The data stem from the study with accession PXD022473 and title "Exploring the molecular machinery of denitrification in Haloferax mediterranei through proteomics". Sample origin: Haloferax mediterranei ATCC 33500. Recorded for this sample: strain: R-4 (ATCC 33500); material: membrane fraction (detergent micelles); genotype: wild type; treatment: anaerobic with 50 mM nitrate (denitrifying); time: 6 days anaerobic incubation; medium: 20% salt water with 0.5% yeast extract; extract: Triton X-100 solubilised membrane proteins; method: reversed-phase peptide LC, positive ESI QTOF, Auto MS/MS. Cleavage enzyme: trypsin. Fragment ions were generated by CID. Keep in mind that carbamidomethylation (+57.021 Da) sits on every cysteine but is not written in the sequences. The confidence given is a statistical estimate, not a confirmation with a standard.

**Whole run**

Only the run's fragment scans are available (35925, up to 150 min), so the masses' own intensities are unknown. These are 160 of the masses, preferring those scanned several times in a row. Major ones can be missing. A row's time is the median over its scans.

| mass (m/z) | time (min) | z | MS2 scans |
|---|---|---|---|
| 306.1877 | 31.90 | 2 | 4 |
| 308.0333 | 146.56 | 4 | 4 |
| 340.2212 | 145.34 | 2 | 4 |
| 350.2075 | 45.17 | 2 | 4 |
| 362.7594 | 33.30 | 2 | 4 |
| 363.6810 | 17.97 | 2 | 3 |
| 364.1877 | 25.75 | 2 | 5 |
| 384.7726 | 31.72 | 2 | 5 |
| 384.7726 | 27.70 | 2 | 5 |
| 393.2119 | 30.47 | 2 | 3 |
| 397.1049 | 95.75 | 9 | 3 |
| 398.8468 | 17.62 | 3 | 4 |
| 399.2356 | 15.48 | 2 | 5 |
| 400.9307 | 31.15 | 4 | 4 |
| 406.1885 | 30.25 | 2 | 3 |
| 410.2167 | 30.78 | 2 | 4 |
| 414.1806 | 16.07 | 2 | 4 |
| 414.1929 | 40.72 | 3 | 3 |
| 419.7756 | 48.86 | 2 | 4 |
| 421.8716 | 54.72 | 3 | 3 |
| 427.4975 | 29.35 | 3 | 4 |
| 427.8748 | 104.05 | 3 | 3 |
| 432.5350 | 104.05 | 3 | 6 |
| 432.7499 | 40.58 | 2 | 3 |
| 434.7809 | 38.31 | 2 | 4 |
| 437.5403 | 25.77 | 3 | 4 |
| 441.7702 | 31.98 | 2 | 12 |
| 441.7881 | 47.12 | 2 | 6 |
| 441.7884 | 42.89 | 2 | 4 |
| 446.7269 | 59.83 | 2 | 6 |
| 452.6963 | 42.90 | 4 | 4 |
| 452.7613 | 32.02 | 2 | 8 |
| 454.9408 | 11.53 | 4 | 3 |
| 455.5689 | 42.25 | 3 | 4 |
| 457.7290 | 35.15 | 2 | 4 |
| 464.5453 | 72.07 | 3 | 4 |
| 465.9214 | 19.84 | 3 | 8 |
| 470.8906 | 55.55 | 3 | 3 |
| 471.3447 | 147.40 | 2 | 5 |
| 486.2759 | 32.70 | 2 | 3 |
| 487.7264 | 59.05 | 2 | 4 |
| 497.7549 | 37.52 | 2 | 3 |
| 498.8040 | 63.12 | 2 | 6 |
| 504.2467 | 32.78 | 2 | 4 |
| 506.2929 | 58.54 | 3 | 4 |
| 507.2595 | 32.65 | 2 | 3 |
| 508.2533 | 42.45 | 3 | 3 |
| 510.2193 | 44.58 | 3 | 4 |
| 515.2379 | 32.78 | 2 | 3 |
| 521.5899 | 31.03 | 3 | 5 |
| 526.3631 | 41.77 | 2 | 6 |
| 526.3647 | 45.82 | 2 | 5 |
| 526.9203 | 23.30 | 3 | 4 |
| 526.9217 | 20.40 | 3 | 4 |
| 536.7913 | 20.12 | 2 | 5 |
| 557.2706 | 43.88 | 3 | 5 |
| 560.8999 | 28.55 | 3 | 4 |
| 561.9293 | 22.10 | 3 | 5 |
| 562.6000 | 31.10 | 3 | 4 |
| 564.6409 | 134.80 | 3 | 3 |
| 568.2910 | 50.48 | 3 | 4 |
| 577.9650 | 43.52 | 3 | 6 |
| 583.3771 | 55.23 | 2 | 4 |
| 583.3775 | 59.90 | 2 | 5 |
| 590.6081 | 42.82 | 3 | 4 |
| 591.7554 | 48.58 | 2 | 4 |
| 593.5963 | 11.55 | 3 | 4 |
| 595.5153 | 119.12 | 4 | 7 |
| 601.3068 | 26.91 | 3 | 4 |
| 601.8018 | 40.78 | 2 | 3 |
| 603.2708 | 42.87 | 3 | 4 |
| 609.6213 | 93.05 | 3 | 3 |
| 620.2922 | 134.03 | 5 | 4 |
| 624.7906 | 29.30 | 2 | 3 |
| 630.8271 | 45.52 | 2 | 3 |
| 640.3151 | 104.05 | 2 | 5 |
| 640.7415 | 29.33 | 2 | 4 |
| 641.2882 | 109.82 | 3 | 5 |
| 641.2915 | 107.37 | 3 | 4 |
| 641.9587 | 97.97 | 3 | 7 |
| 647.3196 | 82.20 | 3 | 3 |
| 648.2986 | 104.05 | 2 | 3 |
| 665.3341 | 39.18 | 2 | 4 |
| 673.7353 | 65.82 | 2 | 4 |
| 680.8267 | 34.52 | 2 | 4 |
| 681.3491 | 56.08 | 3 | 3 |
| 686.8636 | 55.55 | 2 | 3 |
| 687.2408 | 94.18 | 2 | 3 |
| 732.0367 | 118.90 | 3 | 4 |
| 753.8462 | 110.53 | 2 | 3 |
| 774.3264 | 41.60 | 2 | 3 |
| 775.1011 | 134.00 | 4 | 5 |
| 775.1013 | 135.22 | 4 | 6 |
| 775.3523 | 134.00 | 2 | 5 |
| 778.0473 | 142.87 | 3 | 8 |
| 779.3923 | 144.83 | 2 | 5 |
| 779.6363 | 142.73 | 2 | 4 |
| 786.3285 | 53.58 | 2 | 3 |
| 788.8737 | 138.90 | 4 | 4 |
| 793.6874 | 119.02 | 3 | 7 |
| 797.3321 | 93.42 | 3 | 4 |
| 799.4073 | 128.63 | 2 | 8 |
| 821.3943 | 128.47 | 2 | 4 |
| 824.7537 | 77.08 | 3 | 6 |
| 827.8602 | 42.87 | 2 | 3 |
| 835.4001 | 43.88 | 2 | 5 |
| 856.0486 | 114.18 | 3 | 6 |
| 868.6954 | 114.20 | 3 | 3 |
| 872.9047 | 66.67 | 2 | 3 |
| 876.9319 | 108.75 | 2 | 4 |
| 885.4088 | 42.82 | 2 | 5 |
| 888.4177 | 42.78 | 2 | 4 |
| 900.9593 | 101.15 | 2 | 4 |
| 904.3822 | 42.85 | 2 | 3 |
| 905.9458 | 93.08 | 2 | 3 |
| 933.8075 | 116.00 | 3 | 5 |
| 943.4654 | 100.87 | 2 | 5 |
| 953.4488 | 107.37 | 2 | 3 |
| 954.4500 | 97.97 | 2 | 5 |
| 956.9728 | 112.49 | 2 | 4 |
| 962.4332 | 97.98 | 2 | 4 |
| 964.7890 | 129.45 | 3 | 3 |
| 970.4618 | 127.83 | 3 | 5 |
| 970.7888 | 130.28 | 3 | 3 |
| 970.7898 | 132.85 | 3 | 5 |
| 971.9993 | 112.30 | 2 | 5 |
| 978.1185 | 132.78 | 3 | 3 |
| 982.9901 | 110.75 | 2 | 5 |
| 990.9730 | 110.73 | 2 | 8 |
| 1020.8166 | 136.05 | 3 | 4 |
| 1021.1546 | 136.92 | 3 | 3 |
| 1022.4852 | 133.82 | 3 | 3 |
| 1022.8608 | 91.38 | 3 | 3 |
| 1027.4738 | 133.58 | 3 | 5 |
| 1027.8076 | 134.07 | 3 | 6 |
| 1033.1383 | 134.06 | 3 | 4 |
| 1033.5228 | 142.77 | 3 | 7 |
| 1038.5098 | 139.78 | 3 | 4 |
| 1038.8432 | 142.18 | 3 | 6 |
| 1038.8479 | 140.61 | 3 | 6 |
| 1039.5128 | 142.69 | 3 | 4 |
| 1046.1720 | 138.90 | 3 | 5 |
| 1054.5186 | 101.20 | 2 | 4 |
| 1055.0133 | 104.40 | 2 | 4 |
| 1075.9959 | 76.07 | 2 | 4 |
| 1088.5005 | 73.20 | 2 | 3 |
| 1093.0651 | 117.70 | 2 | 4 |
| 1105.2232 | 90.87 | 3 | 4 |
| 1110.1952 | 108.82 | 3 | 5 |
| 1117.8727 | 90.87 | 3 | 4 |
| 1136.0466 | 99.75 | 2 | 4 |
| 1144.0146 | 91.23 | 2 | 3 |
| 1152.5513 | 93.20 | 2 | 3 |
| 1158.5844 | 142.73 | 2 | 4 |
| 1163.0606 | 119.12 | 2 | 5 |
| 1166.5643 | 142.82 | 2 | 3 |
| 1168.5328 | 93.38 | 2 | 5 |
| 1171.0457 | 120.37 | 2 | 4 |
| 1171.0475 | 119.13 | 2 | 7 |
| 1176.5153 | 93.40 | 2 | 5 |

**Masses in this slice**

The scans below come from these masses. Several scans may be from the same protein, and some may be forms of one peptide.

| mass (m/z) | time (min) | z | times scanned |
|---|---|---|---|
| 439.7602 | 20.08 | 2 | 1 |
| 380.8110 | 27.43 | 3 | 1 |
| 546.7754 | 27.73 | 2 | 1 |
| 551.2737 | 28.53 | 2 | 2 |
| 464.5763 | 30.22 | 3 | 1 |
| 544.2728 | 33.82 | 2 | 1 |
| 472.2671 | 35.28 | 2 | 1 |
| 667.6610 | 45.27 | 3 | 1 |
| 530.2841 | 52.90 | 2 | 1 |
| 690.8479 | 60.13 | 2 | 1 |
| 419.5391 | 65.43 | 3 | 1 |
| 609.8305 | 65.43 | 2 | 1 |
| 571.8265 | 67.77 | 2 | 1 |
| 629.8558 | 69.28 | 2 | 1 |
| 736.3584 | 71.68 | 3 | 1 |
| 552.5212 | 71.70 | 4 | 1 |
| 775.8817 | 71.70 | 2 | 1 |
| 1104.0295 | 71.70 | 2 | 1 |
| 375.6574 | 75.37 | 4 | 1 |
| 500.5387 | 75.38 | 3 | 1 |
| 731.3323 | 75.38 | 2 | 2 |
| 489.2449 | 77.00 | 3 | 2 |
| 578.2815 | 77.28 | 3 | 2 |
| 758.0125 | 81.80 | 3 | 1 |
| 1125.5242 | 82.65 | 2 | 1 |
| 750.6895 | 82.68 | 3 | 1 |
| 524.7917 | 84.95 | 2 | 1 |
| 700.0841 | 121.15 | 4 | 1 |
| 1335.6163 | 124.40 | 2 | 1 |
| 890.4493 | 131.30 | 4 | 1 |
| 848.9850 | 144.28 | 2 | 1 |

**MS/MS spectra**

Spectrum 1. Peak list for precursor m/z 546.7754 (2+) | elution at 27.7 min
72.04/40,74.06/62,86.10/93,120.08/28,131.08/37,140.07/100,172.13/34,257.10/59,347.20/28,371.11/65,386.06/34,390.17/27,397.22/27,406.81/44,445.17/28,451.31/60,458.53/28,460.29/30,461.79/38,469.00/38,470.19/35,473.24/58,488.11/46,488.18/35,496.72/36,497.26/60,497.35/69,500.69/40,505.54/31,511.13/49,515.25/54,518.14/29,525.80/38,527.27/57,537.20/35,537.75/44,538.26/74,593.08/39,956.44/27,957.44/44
Suggested sequence: FNQDQITAR
How sure: 0.90
Could also be: none in contention
Annotation: 86.10 = immonium L/I | 538.26 = p-NH3²⁺ | 74.06 = immonium T | 473.24 = y8²⁺ | 488.18 = b4-NH3 | 460.29 = y4 | 347.20 = y3 | 120.08 = immonium F

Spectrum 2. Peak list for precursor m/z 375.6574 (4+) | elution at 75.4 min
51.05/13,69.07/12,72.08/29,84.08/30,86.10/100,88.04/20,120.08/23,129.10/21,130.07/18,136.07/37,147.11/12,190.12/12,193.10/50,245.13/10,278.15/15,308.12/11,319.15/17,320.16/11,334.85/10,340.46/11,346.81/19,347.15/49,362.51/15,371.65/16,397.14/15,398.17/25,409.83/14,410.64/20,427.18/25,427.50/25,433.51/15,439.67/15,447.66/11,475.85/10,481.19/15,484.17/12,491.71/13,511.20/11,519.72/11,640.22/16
Suggested sequence: unknown

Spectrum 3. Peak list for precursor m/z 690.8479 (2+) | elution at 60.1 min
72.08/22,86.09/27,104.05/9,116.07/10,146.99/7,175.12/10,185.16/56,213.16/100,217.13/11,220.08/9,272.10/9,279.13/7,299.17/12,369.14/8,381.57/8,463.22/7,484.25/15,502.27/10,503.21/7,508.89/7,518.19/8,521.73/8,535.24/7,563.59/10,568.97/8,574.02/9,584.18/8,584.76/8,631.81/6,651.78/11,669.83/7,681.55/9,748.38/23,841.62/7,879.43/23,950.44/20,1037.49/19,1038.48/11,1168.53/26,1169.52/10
Suggested sequence: VIMSAMTITEER
How sure: 0.90
Could also be: none in contention
Annotation: 213.16 = b2 | 185.16 = a2 | 86.09 = immonium L/I | 1168.53 = y10 | 879.43 = y7 | 748.38 = y6 | 72.08 = immonium V | 1037.49 = y9 | 484.25 = b5-H2O | 502.27 = b5 | 175.12 = y1 | 104.05 = immonium M | 584.76 = y10²⁺

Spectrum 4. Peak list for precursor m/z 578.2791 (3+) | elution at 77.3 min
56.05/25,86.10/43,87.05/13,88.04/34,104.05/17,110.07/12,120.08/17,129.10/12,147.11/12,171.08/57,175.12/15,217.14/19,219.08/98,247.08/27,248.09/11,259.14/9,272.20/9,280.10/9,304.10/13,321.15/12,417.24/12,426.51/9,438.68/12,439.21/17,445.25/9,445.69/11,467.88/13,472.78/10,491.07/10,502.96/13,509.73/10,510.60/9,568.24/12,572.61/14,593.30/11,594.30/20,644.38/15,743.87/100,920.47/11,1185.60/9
Suggested sequence: DMGMIHQEFNLIER
How sure: 0.99
Could also be: none in contention
Annotation: 743.87 = y12²⁺ | 219.08 = a2 | 86.10 = immonium L/I | 88.04 = a1 | 247.08 = b2 | 120.08 = immonium F | 439.21 = int GMIH | 104.05 = immonium M | 644.38 = y5 | 175.12 = y1 | 572.61 = p-NH3³⁺ | 87.05 = immonium N | 304.10 = b3 | 417.24 = y3 | 110.07 = immonium H | 920.47 = y7 | 593.30 = y9²⁺ | 1185.60 = y9

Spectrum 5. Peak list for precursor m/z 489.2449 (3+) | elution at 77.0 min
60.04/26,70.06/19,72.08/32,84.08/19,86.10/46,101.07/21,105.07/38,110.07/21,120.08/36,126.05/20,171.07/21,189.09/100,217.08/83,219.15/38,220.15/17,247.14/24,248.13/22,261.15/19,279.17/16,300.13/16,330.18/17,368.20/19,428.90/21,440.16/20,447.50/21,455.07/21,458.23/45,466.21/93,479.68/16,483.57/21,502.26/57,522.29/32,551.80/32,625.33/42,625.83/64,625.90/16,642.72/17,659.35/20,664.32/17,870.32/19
Suggested sequence: SEFVASWHSFLR
How sure: 0.90
Could also be: none in contention
Annotation: 189.09 = a2 | 217.08 = b2 | 502.26 = y8²⁺ | 86.10 = immonium L/I | 458.23 = y7-NH3²⁺ | 625.33 = y10²⁺ | 219.15 = int FV-CO | 120.08 = immonium F | 72.08 = immonium V | 551.80 = y9²⁺ | 247.14 = int FV | 483.57 = p-NH3³⁺ | 110.07 = immonium H | 659.35 = y5 | 368.20 = y9³⁺ | 330.18 = y5²⁺

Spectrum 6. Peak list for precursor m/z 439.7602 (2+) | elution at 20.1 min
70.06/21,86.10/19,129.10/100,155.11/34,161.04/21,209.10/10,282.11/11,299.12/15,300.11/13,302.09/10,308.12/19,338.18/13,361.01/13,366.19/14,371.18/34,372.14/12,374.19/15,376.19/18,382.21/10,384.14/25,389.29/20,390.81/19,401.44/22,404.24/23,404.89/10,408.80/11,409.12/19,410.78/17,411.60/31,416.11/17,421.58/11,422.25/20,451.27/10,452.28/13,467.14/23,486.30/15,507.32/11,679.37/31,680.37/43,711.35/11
Suggested sequence: AKDIIYR
How sure: 0.90
Could also be: none in contention
Annotation: 679.37 = y5 | 404.24 = y6²⁺ | 86.10 = immonium L/I | 338.18 = y2 | 451.27 = y3

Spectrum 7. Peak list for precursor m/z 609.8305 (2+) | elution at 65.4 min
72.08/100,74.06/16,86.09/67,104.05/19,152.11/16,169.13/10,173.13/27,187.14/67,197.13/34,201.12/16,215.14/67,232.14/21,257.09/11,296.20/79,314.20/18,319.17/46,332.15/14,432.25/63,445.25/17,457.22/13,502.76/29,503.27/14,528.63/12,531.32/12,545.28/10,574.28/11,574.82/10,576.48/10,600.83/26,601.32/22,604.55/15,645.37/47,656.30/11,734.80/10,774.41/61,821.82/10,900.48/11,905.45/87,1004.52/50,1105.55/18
Suggested sequence: LTVMENVLSGR
How sure: 0.99
Could also be: none in contention
Annotation: 72.08 = immonium V | 905.45 = y8 | 296.20 = b3-H2O | 86.09 = immonium L/I | 187.14 = a2 | 215.14 = b2 | 432.25 = y4 | 774.41 = y7 | 1004.52 = y9 | 645.37 = y6 | 319.17 = y3 | 197.13 = b2-H2O | 502.76 = y9²⁺ | 173.13 = int TV-CO | 600.83 = p-H2O²⁺ | 601.32 = p-NH3²⁺ | 232.14 = y2 | 104.05 = immonium M | 1105.55 = y10 | 314.20 = b3 | 445.25 = b4 | 201.12 = int TV | 531.32 = y5 | 900.48 = b8 | 574.28 = b5

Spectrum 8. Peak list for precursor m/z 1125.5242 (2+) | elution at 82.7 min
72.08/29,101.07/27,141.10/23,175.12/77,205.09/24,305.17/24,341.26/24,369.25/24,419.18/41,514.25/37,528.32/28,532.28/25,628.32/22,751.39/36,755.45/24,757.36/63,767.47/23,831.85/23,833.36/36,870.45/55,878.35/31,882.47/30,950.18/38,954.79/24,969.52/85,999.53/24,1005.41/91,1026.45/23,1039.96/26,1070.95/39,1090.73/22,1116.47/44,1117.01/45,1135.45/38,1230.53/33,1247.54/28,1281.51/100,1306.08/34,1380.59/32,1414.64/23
Suggested sequence: VVGLSDGELVFEGDADDLDER
How sure: 0.99
Could also be: none in contention
Annotation: 1281.51 = y11 | 1005.41 = y9 | 969.52 = b10 | 175.12 = y1 | 757.36 = b8 | 870.45 = b9 | 1117.01 = p-NH3²⁺ | 419.18 = y3 | 514.25 = y4-H2O | 833.36 = y7 | 1380.59 = y12 | 72.08 = immonium V | 532.28 = y4 | 369.25 = b4 | 831.85 = y15-NH3²⁺ | 1026.45 = y19²⁺ | 628.32 = b7

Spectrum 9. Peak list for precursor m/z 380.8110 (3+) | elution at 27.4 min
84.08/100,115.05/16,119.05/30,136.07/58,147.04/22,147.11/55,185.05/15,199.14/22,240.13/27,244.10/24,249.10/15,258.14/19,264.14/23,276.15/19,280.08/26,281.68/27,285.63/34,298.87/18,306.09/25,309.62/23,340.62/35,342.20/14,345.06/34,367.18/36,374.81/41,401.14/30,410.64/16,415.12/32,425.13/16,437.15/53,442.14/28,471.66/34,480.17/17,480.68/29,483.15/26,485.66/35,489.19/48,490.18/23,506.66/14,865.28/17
Suggested sequence: no peptide assigned

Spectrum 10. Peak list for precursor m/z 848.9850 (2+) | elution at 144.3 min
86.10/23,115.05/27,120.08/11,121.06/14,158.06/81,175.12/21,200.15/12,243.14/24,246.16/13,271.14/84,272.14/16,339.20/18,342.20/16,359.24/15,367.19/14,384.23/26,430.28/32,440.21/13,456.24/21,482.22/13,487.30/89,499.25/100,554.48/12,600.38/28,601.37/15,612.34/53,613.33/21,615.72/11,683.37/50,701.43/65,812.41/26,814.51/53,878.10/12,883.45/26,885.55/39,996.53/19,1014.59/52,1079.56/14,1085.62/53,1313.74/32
Suggested sequence: no peptide assigned

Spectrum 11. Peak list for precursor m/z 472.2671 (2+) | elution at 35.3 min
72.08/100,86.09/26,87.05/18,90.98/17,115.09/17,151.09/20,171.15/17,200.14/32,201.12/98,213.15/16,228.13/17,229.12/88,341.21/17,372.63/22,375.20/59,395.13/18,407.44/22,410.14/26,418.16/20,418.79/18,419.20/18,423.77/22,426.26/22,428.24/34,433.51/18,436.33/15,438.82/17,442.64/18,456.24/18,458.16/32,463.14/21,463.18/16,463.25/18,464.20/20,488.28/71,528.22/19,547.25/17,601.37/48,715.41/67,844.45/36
Suggested sequence: VENIIAER
How sure: 0.99
Could also be: none in contention
Annotation: 72.08 = immonium V | 201.12 = a2 | 229.12 = b2 | 488.28 = y4 | 715.41 = y6 | 375.20 = y3 | 601.37 = y5 | 844.45 = y7 | 200.14 = int NI-CO | 86.09 = immonium L/I | 456.24 = b4 | 87.05 = immonium N | 228.13 = int NI

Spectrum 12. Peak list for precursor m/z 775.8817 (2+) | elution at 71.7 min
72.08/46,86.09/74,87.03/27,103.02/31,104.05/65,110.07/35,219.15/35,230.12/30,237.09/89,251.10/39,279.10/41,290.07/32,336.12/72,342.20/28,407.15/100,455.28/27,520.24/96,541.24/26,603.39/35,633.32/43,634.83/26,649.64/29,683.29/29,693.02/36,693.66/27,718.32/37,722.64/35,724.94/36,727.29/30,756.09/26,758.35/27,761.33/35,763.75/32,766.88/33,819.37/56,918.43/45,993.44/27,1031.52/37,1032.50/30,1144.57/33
Suggested sequence: DYGALIVTTSHGVMS
How sure: 0.99
Could also be: none in contention
Annotation: 407.15 = b4 | 520.24 = b5 | 237.09 = y2 | 86.09 = immonium L/I | 336.12 = b3 | 104.05 = immonium M | 819.37 = y8 | 72.08 = immonium V | 918.43 = y9 | 633.32 = b6 | 279.10 = b2 | 251.10 = a2 | 718.32 = y7 | 1031.52 = y10 | 110.07 = immonium H | 766.88 = p-H2O²⁺

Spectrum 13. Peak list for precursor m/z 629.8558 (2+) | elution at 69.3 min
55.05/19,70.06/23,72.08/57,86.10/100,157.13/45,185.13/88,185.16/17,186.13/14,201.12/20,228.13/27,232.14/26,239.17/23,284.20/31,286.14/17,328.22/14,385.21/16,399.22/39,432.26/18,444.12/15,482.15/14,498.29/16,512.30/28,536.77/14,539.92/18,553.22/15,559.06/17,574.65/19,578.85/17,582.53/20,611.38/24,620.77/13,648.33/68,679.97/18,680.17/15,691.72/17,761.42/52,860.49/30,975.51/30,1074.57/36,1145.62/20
Suggested sequence: IAVDVLSESIGR
How sure: 0.99
Could also be: none in contention
Annotation: 86.10 = immonium L/I | 185.13 = b2 | 648.33 = y6 | 72.08 = immonium V | 761.42 = y7 | 157.13 = a2 | 399.22 = b4 | 1074.57 = y10 | 284.20 = b3 | 975.51 = y9 | 860.49 = y8 | 232.14 = y2 | 611.38 = b6 | 1145.62 = y11 | 432.26 = y4 | 498.29 = b5 | 385.21 = int AVDV | 186.13 = b2 M+1

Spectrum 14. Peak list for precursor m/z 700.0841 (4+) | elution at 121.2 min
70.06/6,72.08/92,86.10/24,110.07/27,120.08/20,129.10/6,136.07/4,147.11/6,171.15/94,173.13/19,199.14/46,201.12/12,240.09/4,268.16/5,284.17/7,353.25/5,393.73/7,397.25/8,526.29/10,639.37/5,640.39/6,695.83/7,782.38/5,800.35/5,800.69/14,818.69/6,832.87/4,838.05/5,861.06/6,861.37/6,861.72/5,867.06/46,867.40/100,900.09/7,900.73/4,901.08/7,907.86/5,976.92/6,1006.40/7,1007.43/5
Suggested sequence: not identified

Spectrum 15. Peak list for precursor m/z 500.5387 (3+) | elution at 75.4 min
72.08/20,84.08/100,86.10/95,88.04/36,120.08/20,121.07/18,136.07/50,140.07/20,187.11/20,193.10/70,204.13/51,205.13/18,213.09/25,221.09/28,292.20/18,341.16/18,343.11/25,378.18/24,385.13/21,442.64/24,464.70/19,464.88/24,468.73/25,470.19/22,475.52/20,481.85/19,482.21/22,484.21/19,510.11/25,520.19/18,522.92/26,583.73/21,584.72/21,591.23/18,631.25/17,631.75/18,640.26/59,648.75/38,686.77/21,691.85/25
Suggested sequence: unidentified

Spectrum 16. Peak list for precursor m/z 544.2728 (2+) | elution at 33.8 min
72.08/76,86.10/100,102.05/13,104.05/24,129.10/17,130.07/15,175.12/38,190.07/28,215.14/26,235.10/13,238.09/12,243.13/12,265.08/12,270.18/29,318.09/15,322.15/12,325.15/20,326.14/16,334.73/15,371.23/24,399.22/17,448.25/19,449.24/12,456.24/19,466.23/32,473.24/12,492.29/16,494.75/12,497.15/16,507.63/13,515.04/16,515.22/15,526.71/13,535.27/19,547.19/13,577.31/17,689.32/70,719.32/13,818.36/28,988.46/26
Suggested sequence: VGLEGVENDR
How sure: 0.99
Could also be: none in contention
Annotation: 86.10 = immonium L/I | 72.08 = immonium V | 689.32 = y6 | 175.12 = y1 | 466.23 = y8²⁺ | 270.18 = b3 | 818.36 = y7 | 988.46 = y9 | 215.14 = int LE-CO | 371.23 = a4 | 456.24 = b5 | 535.27 = p-H2O²⁺ | 129.10 = a2 | 399.22 = b4 | 515.22 = y4-H2O | 494.75 = y9²⁺ | 243.13 = int LE

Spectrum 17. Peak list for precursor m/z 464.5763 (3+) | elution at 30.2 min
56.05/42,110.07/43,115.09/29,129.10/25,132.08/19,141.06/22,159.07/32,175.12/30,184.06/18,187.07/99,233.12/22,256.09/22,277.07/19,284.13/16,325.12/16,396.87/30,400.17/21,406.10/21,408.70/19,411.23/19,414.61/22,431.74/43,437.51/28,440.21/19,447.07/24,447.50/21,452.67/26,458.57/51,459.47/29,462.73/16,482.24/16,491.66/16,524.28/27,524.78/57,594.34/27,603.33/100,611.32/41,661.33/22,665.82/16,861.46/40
Suggested sequence: ADSASVHIGEHLR
How sure: 0.90
Could also be: none in contention
Annotation: 603.33 = y11²⁺ | 187.07 = b2 | 458.57 = p-H2O³⁺ | 110.07 = immonium H | 611.32 = y5 | 861.46 = y7 | 175.12 = y1 | 524.28 = y9²⁺ | 256.09 = b3-H2O

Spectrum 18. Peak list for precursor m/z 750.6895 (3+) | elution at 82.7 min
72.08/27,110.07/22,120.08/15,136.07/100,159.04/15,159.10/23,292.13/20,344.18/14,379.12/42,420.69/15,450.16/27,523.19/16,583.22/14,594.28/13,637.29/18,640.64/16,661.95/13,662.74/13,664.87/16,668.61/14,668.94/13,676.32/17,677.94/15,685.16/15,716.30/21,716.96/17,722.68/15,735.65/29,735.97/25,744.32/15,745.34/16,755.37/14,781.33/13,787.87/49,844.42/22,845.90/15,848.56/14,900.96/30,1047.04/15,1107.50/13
Suggested sequence: (carb)-DYGALIVTTSHGVMSHYEAR
How sure: 0.30
Could also be: none in contention
Annotation: 136.07 = immonium Y | 787.87 = y14²⁺ | 379.12 = b3 | 900.96 = y16²⁺ | 450.16 = b4 | 72.08 = immonium V | 110.07 = immonium H | 844.42 = y15²⁺ | 637.29 = y11²⁺ | 676.32 = b6 | 745.34 = y6-NH3 | 159.04 = b1

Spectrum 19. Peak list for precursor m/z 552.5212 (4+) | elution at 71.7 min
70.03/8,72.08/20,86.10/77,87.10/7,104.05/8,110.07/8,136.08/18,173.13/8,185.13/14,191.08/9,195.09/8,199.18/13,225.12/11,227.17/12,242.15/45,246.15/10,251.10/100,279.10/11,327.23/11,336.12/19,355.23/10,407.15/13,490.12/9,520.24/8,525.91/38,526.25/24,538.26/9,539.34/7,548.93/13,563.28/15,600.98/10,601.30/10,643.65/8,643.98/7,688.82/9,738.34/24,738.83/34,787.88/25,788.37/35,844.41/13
Compared with scan 12, the neutral mass is about 656.31 Da heavier. Recurring here: that scan's b2, b3, b4 and b5.
Suggested sequence: DYGALIVTTSHGVMSHYEAR
How sure: 0.90
Could also be: none in contention
Annotation: 251.10 = a2 | 86.10 = immonium L/I | 242.15 = int GAL | 788.37 = y14²⁺ M+1 | 787.88 = y14²⁺ | 738.34 = y13²⁺ | 72.08 = immonium V | 336.12 = b3 | 136.08 = immonium Y | 563.28 = y15³⁺ | 844.41 = y15²⁺ | 407.15 = b4 | 227.17 = int LI | 279.10 = b2 | 600.98 = y16³⁺ | 246.15 = y2 | 538.26 = y4 | 104.05 = immonium M | 643.65 = y18³⁺ | 520.24 = b5 | 87.10 = immonium L/I M+1

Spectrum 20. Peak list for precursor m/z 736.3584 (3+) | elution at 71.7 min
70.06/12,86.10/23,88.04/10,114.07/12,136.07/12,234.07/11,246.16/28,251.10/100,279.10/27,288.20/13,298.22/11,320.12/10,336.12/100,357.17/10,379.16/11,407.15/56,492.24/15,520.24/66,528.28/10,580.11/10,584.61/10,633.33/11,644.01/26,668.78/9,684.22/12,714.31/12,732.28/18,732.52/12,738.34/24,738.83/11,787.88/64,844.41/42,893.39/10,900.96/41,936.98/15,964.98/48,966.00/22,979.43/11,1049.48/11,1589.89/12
Same neutral mass as scan 19, in a different charge state and at about the same time. The peaks in common include that scan's b2, b3, b4, b5, y2, y13²⁺, y14²⁺ and y15²⁺.
Suggested sequence: DYGALIVTTSHGVMSHYEAR
How sure: 0.90
Could also be: none in contention
Annotation: 336.12 = b3 | 251.10 = a2 | 520.24 = b5 | 787.88 = y14²⁺ | 407.15 = b4 | 964.98 = y18²⁺ | 844.41 = y15²⁺ | 900.96 = y16²⁺ | 246.16 = y2 | 279.10 = b2 | 738.34 = y13²⁺ | 86.10 = immonium L/I | 136.07 = immonium Y | 633.33 = b6 | 1049.48 = y9 | 88.04 = a1 | 893.39 = y7

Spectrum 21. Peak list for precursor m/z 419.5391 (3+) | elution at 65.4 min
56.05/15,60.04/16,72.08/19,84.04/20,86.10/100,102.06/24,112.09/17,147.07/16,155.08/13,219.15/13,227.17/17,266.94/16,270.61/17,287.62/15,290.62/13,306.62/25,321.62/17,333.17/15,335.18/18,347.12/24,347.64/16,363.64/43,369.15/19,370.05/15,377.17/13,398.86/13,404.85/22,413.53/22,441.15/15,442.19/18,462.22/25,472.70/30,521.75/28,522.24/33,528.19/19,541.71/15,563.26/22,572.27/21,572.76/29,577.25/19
Suggested sequence: no peptide assigned

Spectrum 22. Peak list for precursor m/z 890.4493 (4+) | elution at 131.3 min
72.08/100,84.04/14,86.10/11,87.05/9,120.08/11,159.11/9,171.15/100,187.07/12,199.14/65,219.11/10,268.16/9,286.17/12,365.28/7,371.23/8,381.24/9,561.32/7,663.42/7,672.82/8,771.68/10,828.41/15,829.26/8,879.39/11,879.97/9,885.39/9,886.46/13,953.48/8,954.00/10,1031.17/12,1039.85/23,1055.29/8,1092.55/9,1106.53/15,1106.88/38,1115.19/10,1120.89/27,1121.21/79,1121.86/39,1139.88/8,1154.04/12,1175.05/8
Suggested sequence: unassigned

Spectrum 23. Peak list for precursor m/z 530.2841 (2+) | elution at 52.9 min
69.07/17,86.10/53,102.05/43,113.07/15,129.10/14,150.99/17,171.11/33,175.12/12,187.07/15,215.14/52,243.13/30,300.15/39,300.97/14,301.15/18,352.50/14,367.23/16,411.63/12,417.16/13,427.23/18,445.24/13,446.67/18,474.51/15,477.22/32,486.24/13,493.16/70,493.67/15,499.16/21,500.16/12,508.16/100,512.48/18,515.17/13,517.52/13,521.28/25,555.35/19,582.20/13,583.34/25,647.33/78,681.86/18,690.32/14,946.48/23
Suggested sequence: LGELGIGMNR
How sure: 0.99
Could also be: none in contention
Annotation: 647.33 = y6 | 86.10 = immonium L/I | 102.05 = immonium E | 300.15 = b3 | 171.11 = b2 | 477.22 = y4 | 521.28 = p-H2O²⁺ | 583.34 = b6 | 946.48 = y9 | 555.35 = a6 | 445.24 = y8²⁺ | 175.12 = y1

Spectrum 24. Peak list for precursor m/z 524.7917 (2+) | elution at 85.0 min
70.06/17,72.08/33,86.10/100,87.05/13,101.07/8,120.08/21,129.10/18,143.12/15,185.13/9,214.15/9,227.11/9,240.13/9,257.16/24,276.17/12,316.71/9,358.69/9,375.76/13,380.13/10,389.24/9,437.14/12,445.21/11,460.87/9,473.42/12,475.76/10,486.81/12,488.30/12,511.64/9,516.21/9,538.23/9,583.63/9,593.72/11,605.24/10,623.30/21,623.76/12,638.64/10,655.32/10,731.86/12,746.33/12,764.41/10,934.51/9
Suggested sequence: (carb)-AGLFEVELK
How sure: 0.35
Could also be: none in contention
Annotation: 86.10 = immonium L/I | 72.08 = immonium V | 257.16 = a3 | 120.08 = immonium F | 488.30 = y4 | 764.41 = y6 | 389.24 = y3 | 934.51 = y8

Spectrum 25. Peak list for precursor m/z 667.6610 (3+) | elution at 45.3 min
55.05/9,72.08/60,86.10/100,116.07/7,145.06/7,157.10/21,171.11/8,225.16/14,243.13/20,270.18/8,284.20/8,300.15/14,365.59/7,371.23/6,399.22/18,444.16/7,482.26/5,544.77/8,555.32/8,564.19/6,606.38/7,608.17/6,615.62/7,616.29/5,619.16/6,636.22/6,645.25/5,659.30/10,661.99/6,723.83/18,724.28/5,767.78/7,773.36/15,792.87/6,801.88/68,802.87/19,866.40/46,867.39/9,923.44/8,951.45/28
Against scan 16, the neutral mass is about 913.43 Da heavier. The peaks in common include that scan's b3 and b4. Moved by the same mass, divided by the ion's charge: scan 16's y9²⁺ to 951.45 (y18²⁺ here).
Suggested sequence: VGLEGVENDRADELSGGQR
How sure: 0.99
Could also be: none in contention
Annotation: 86.10 = immonium L/I | 801.88 = y15²⁺ | 72.08 = immonium V | 866.40 = y16²⁺ | 951.45 = y18²⁺ | 157.10 = b2 | 723.83 = y13²⁺ | 399.22 = b4 | 773.36 = y14²⁺ | 300.15 = int GLE | 659.30 = y12²⁺ | 270.18 = b3 | 171.11 = int GL | 555.32 = b6 | 544.77 = y10²⁺ | 145.06 = int SG | 792.87 = b15²⁺ | 371.23 = a4 | 661.99 = p-NH3³⁺

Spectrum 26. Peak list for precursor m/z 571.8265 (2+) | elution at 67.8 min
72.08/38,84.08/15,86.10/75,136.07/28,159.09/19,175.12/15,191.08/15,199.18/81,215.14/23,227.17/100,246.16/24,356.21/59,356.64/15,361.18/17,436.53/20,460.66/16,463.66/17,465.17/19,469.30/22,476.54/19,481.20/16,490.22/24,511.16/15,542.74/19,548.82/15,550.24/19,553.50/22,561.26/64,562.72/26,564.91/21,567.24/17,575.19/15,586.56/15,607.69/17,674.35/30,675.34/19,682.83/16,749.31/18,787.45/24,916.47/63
Suggested sequence: ILELLAEDAR
How sure: 0.99
Could also be: none in contention
Annotation: 227.17 = b2 | 199.18 = a2 | 86.10 = immonium L/I | 561.26 = y5 | 916.47 = y8 | 356.21 = b3 | 674.35 = y6 | 787.45 = y7 | 246.16 = y2 | 490.22 = y4 | 469.30 = b4 | 361.18 = y3 | 175.12 = y1

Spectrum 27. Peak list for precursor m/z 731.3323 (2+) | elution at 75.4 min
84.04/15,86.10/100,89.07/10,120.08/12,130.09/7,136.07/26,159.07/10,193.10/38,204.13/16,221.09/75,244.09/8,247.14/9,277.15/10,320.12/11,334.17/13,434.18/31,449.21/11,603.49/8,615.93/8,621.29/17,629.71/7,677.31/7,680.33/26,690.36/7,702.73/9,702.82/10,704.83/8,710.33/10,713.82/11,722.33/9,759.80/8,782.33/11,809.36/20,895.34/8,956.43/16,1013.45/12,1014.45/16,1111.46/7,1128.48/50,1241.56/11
Suggested sequence: GYIDGFEFVDDGK
How sure: 0.99
Could also be: none in contention
Annotation: 86.10 = immonium L/I | 221.09 = b2 | 1128.48 = y10 | 193.10 = a2 | 434.18 = y4 | 136.07 = immonium Y | 680.33 = y6 | 809.36 = y7 | 621.29 = y11²⁺ | 204.13 = y2 | 956.43 = y8 | 84.04 = immonium E-H2O | 334.17 = b3 | 1013.45 = y9 | 120.08 = immonium F | 1241.56 = y11 | 782.33 = b7 | 320.12 = int DGF | 449.21 = b4 | 702.82 = y12²⁺ | 722.33 = p-H2O²⁺ | 247.14 = int FV | 130.09 = y1-NH3 | 1111.46 = y10-NH3

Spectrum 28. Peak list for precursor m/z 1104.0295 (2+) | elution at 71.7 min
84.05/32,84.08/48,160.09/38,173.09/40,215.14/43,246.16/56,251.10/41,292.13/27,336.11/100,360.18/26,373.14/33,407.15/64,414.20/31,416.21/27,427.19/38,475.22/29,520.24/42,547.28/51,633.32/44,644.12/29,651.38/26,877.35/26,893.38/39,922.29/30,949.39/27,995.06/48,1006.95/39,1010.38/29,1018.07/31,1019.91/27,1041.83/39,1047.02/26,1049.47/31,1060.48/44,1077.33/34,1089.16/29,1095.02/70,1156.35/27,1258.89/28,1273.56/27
The same neutral mass as scan 20, at another charge and at about the same time. The peaks in common include scan 20's b3, b4, b5, b6, y2, y7 and y9.
Suggested sequence: DYGALIVTTSHGVMSHYEAR
How sure: 0.90
Could also be: none in contention
Annotation: 336.11 = b3 | 1095.02 = p-H2O²⁺ | 407.15 = b4 | 246.16 = y2 | 633.32 = b6 | 520.24 = b5 | 893.38 = y7 | 84.05 = immonium E-H2O | 1049.47 = y9 | 1273.56 = y11 | 292.13 = int YGA

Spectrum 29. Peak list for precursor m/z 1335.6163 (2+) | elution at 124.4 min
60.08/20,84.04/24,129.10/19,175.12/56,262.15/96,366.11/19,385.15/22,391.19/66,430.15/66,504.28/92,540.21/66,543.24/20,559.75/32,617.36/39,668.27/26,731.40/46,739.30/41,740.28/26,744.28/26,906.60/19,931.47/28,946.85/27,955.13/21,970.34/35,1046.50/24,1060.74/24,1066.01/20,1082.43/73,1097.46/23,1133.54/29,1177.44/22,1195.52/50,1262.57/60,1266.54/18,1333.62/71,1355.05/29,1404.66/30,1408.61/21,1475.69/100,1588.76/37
Suggested sequence: not identified

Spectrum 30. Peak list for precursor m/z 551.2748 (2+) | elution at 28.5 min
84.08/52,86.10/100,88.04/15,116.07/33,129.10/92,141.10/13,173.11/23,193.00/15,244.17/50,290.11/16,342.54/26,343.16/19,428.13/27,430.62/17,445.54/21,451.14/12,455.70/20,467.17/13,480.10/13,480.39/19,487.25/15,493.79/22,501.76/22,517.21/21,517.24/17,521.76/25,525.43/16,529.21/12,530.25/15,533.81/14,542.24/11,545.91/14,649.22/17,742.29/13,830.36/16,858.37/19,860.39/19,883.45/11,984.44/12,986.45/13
Suggested sequence: GAINDCGAVKP
How sure: 0.40
Could also be: none in contention
Annotation: 86.10 = immonium L/I | 84.08 = immonium K-NH3 | 244.17 = y2 | 116.07 = y1 | 343.16 = int IND | 860.39 = y8 | 858.37 = b9 | 88.04 = immonium D | 487.25 = y9²⁺ | 986.45 = b10 | 742.29 = b8-NH3

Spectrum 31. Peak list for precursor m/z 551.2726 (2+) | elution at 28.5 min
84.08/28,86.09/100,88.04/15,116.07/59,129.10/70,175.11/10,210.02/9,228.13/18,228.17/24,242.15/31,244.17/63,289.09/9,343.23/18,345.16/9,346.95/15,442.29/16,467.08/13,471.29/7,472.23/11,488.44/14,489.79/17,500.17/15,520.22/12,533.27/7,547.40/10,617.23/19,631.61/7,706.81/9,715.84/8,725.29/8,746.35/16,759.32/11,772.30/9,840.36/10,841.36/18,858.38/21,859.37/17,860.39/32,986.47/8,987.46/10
Suggested sequence: GAINDCGAVKP
How sure: 0.99
Could also be: none in contention
Annotation: 86.09 = immonium L/I | 244.17 = y2 | 116.07 = y1 | 860.39 = y8 | 242.15 = b3 | 84.08 = immonium K-NH3 | 858.38 = b9 | 343.23 = y3 | 228.13 = int IN | 841.36 = b9-NH3 | 746.35 = y7 | 759.32 = b8 | 840.36 = b9-H2O | 987.46 = b10 M+1 | 986.47 = b10 | 471.29 = y5

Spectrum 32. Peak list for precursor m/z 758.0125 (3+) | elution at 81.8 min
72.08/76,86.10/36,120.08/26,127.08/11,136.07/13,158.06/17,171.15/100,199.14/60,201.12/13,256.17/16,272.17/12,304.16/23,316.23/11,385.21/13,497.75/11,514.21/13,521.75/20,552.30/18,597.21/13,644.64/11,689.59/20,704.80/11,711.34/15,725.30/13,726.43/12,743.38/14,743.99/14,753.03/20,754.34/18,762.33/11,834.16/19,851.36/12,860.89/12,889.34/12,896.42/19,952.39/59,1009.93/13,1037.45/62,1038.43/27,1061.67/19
Suggested sequence: no peptide assigned

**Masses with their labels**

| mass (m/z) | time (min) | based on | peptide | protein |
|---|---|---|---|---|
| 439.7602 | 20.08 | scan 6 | AKDIIYR | phnC2 |
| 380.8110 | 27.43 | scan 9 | unknown | - |
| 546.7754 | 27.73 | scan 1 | FNQDQITAR | Uncharacterized protein (I3R1C2) |
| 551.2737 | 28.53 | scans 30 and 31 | GAINDCGAVKP | rps8P |
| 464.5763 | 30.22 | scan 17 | ADSASVHIGEHLR | dtdA |
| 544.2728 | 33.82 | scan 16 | VGLEGVENDR | phnC2 |
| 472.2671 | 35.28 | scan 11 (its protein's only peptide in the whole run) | VENIIAER | acpP (rests on one peptide) |
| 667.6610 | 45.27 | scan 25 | VGLEGVENDRADELSGGQR | phnC2 |
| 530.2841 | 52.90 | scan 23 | LGELGIGMNR | pepB |
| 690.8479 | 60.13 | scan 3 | VIMSAMTITEER | ABC transporter substrate-binding protein (M0IUF1) |
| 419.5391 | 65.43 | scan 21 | unknown | - |
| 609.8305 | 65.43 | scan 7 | LTVMENVLSGR | phnC2 |
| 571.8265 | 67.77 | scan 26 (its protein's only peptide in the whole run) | ILELLAEDAR | lrp (rests on one peptide) |
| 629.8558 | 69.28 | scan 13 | IAVDVLSESIGR | abgB |
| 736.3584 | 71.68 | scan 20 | DYGALIVTTSHGVMSHYEAR | rps8P |
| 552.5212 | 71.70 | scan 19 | DYGALIVTTSHGVMSHYEAR | rps8P |
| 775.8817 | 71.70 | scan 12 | DYGALIVTTSHGVMS | rps8P |
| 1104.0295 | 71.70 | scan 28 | DYGALIVTTSHGVMSHYEAR | rps8P |
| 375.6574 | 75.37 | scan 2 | unknown | - |
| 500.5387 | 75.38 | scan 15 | unknown | - |
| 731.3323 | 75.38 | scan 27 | GYIDGFEFVDDGK | rps8P |
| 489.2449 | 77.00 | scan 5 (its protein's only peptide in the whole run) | SEFVASWHSFLR | abcP (rests on one peptide) |
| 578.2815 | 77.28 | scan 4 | DMGMIHQEFNLIER | phnC2 |
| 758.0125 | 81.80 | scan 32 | unknown | - |
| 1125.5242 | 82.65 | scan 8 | VVGLSDGELVFEGDADDLDER | phnC2 |
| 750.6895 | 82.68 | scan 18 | (carb)-DYGALIVTTSHGVMSHYEAR (only a guess) | rps8P, if the peptide is right |
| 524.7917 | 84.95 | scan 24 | (carb)-AGLFEVELK (only a guess) | rps8P, if the peptide is right |
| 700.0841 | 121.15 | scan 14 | unknown | - |
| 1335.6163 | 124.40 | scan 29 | unknown | - |
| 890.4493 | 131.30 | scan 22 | unknown | - |
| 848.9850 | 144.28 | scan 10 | unknown | - |

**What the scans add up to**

- Scans 4, 6, 7, 8, 16 and 25: 6 peptides of Phosphonate ABC transporter ATP-binding protein (phnC2, I3R6I6). These scans cover residues 80-104, 133-151 and 216-243 of its 264 residues.
- Scans 12, 19, 20, 27, 28 and 31: 4 peptides of Small ribosomal subunit protein uS8 (rps8P, I3R7P4). These scans cover residues 45-57, 67-77 and 98-117 of its 130 residues. Scans 18, 24 and 30 may belong here too.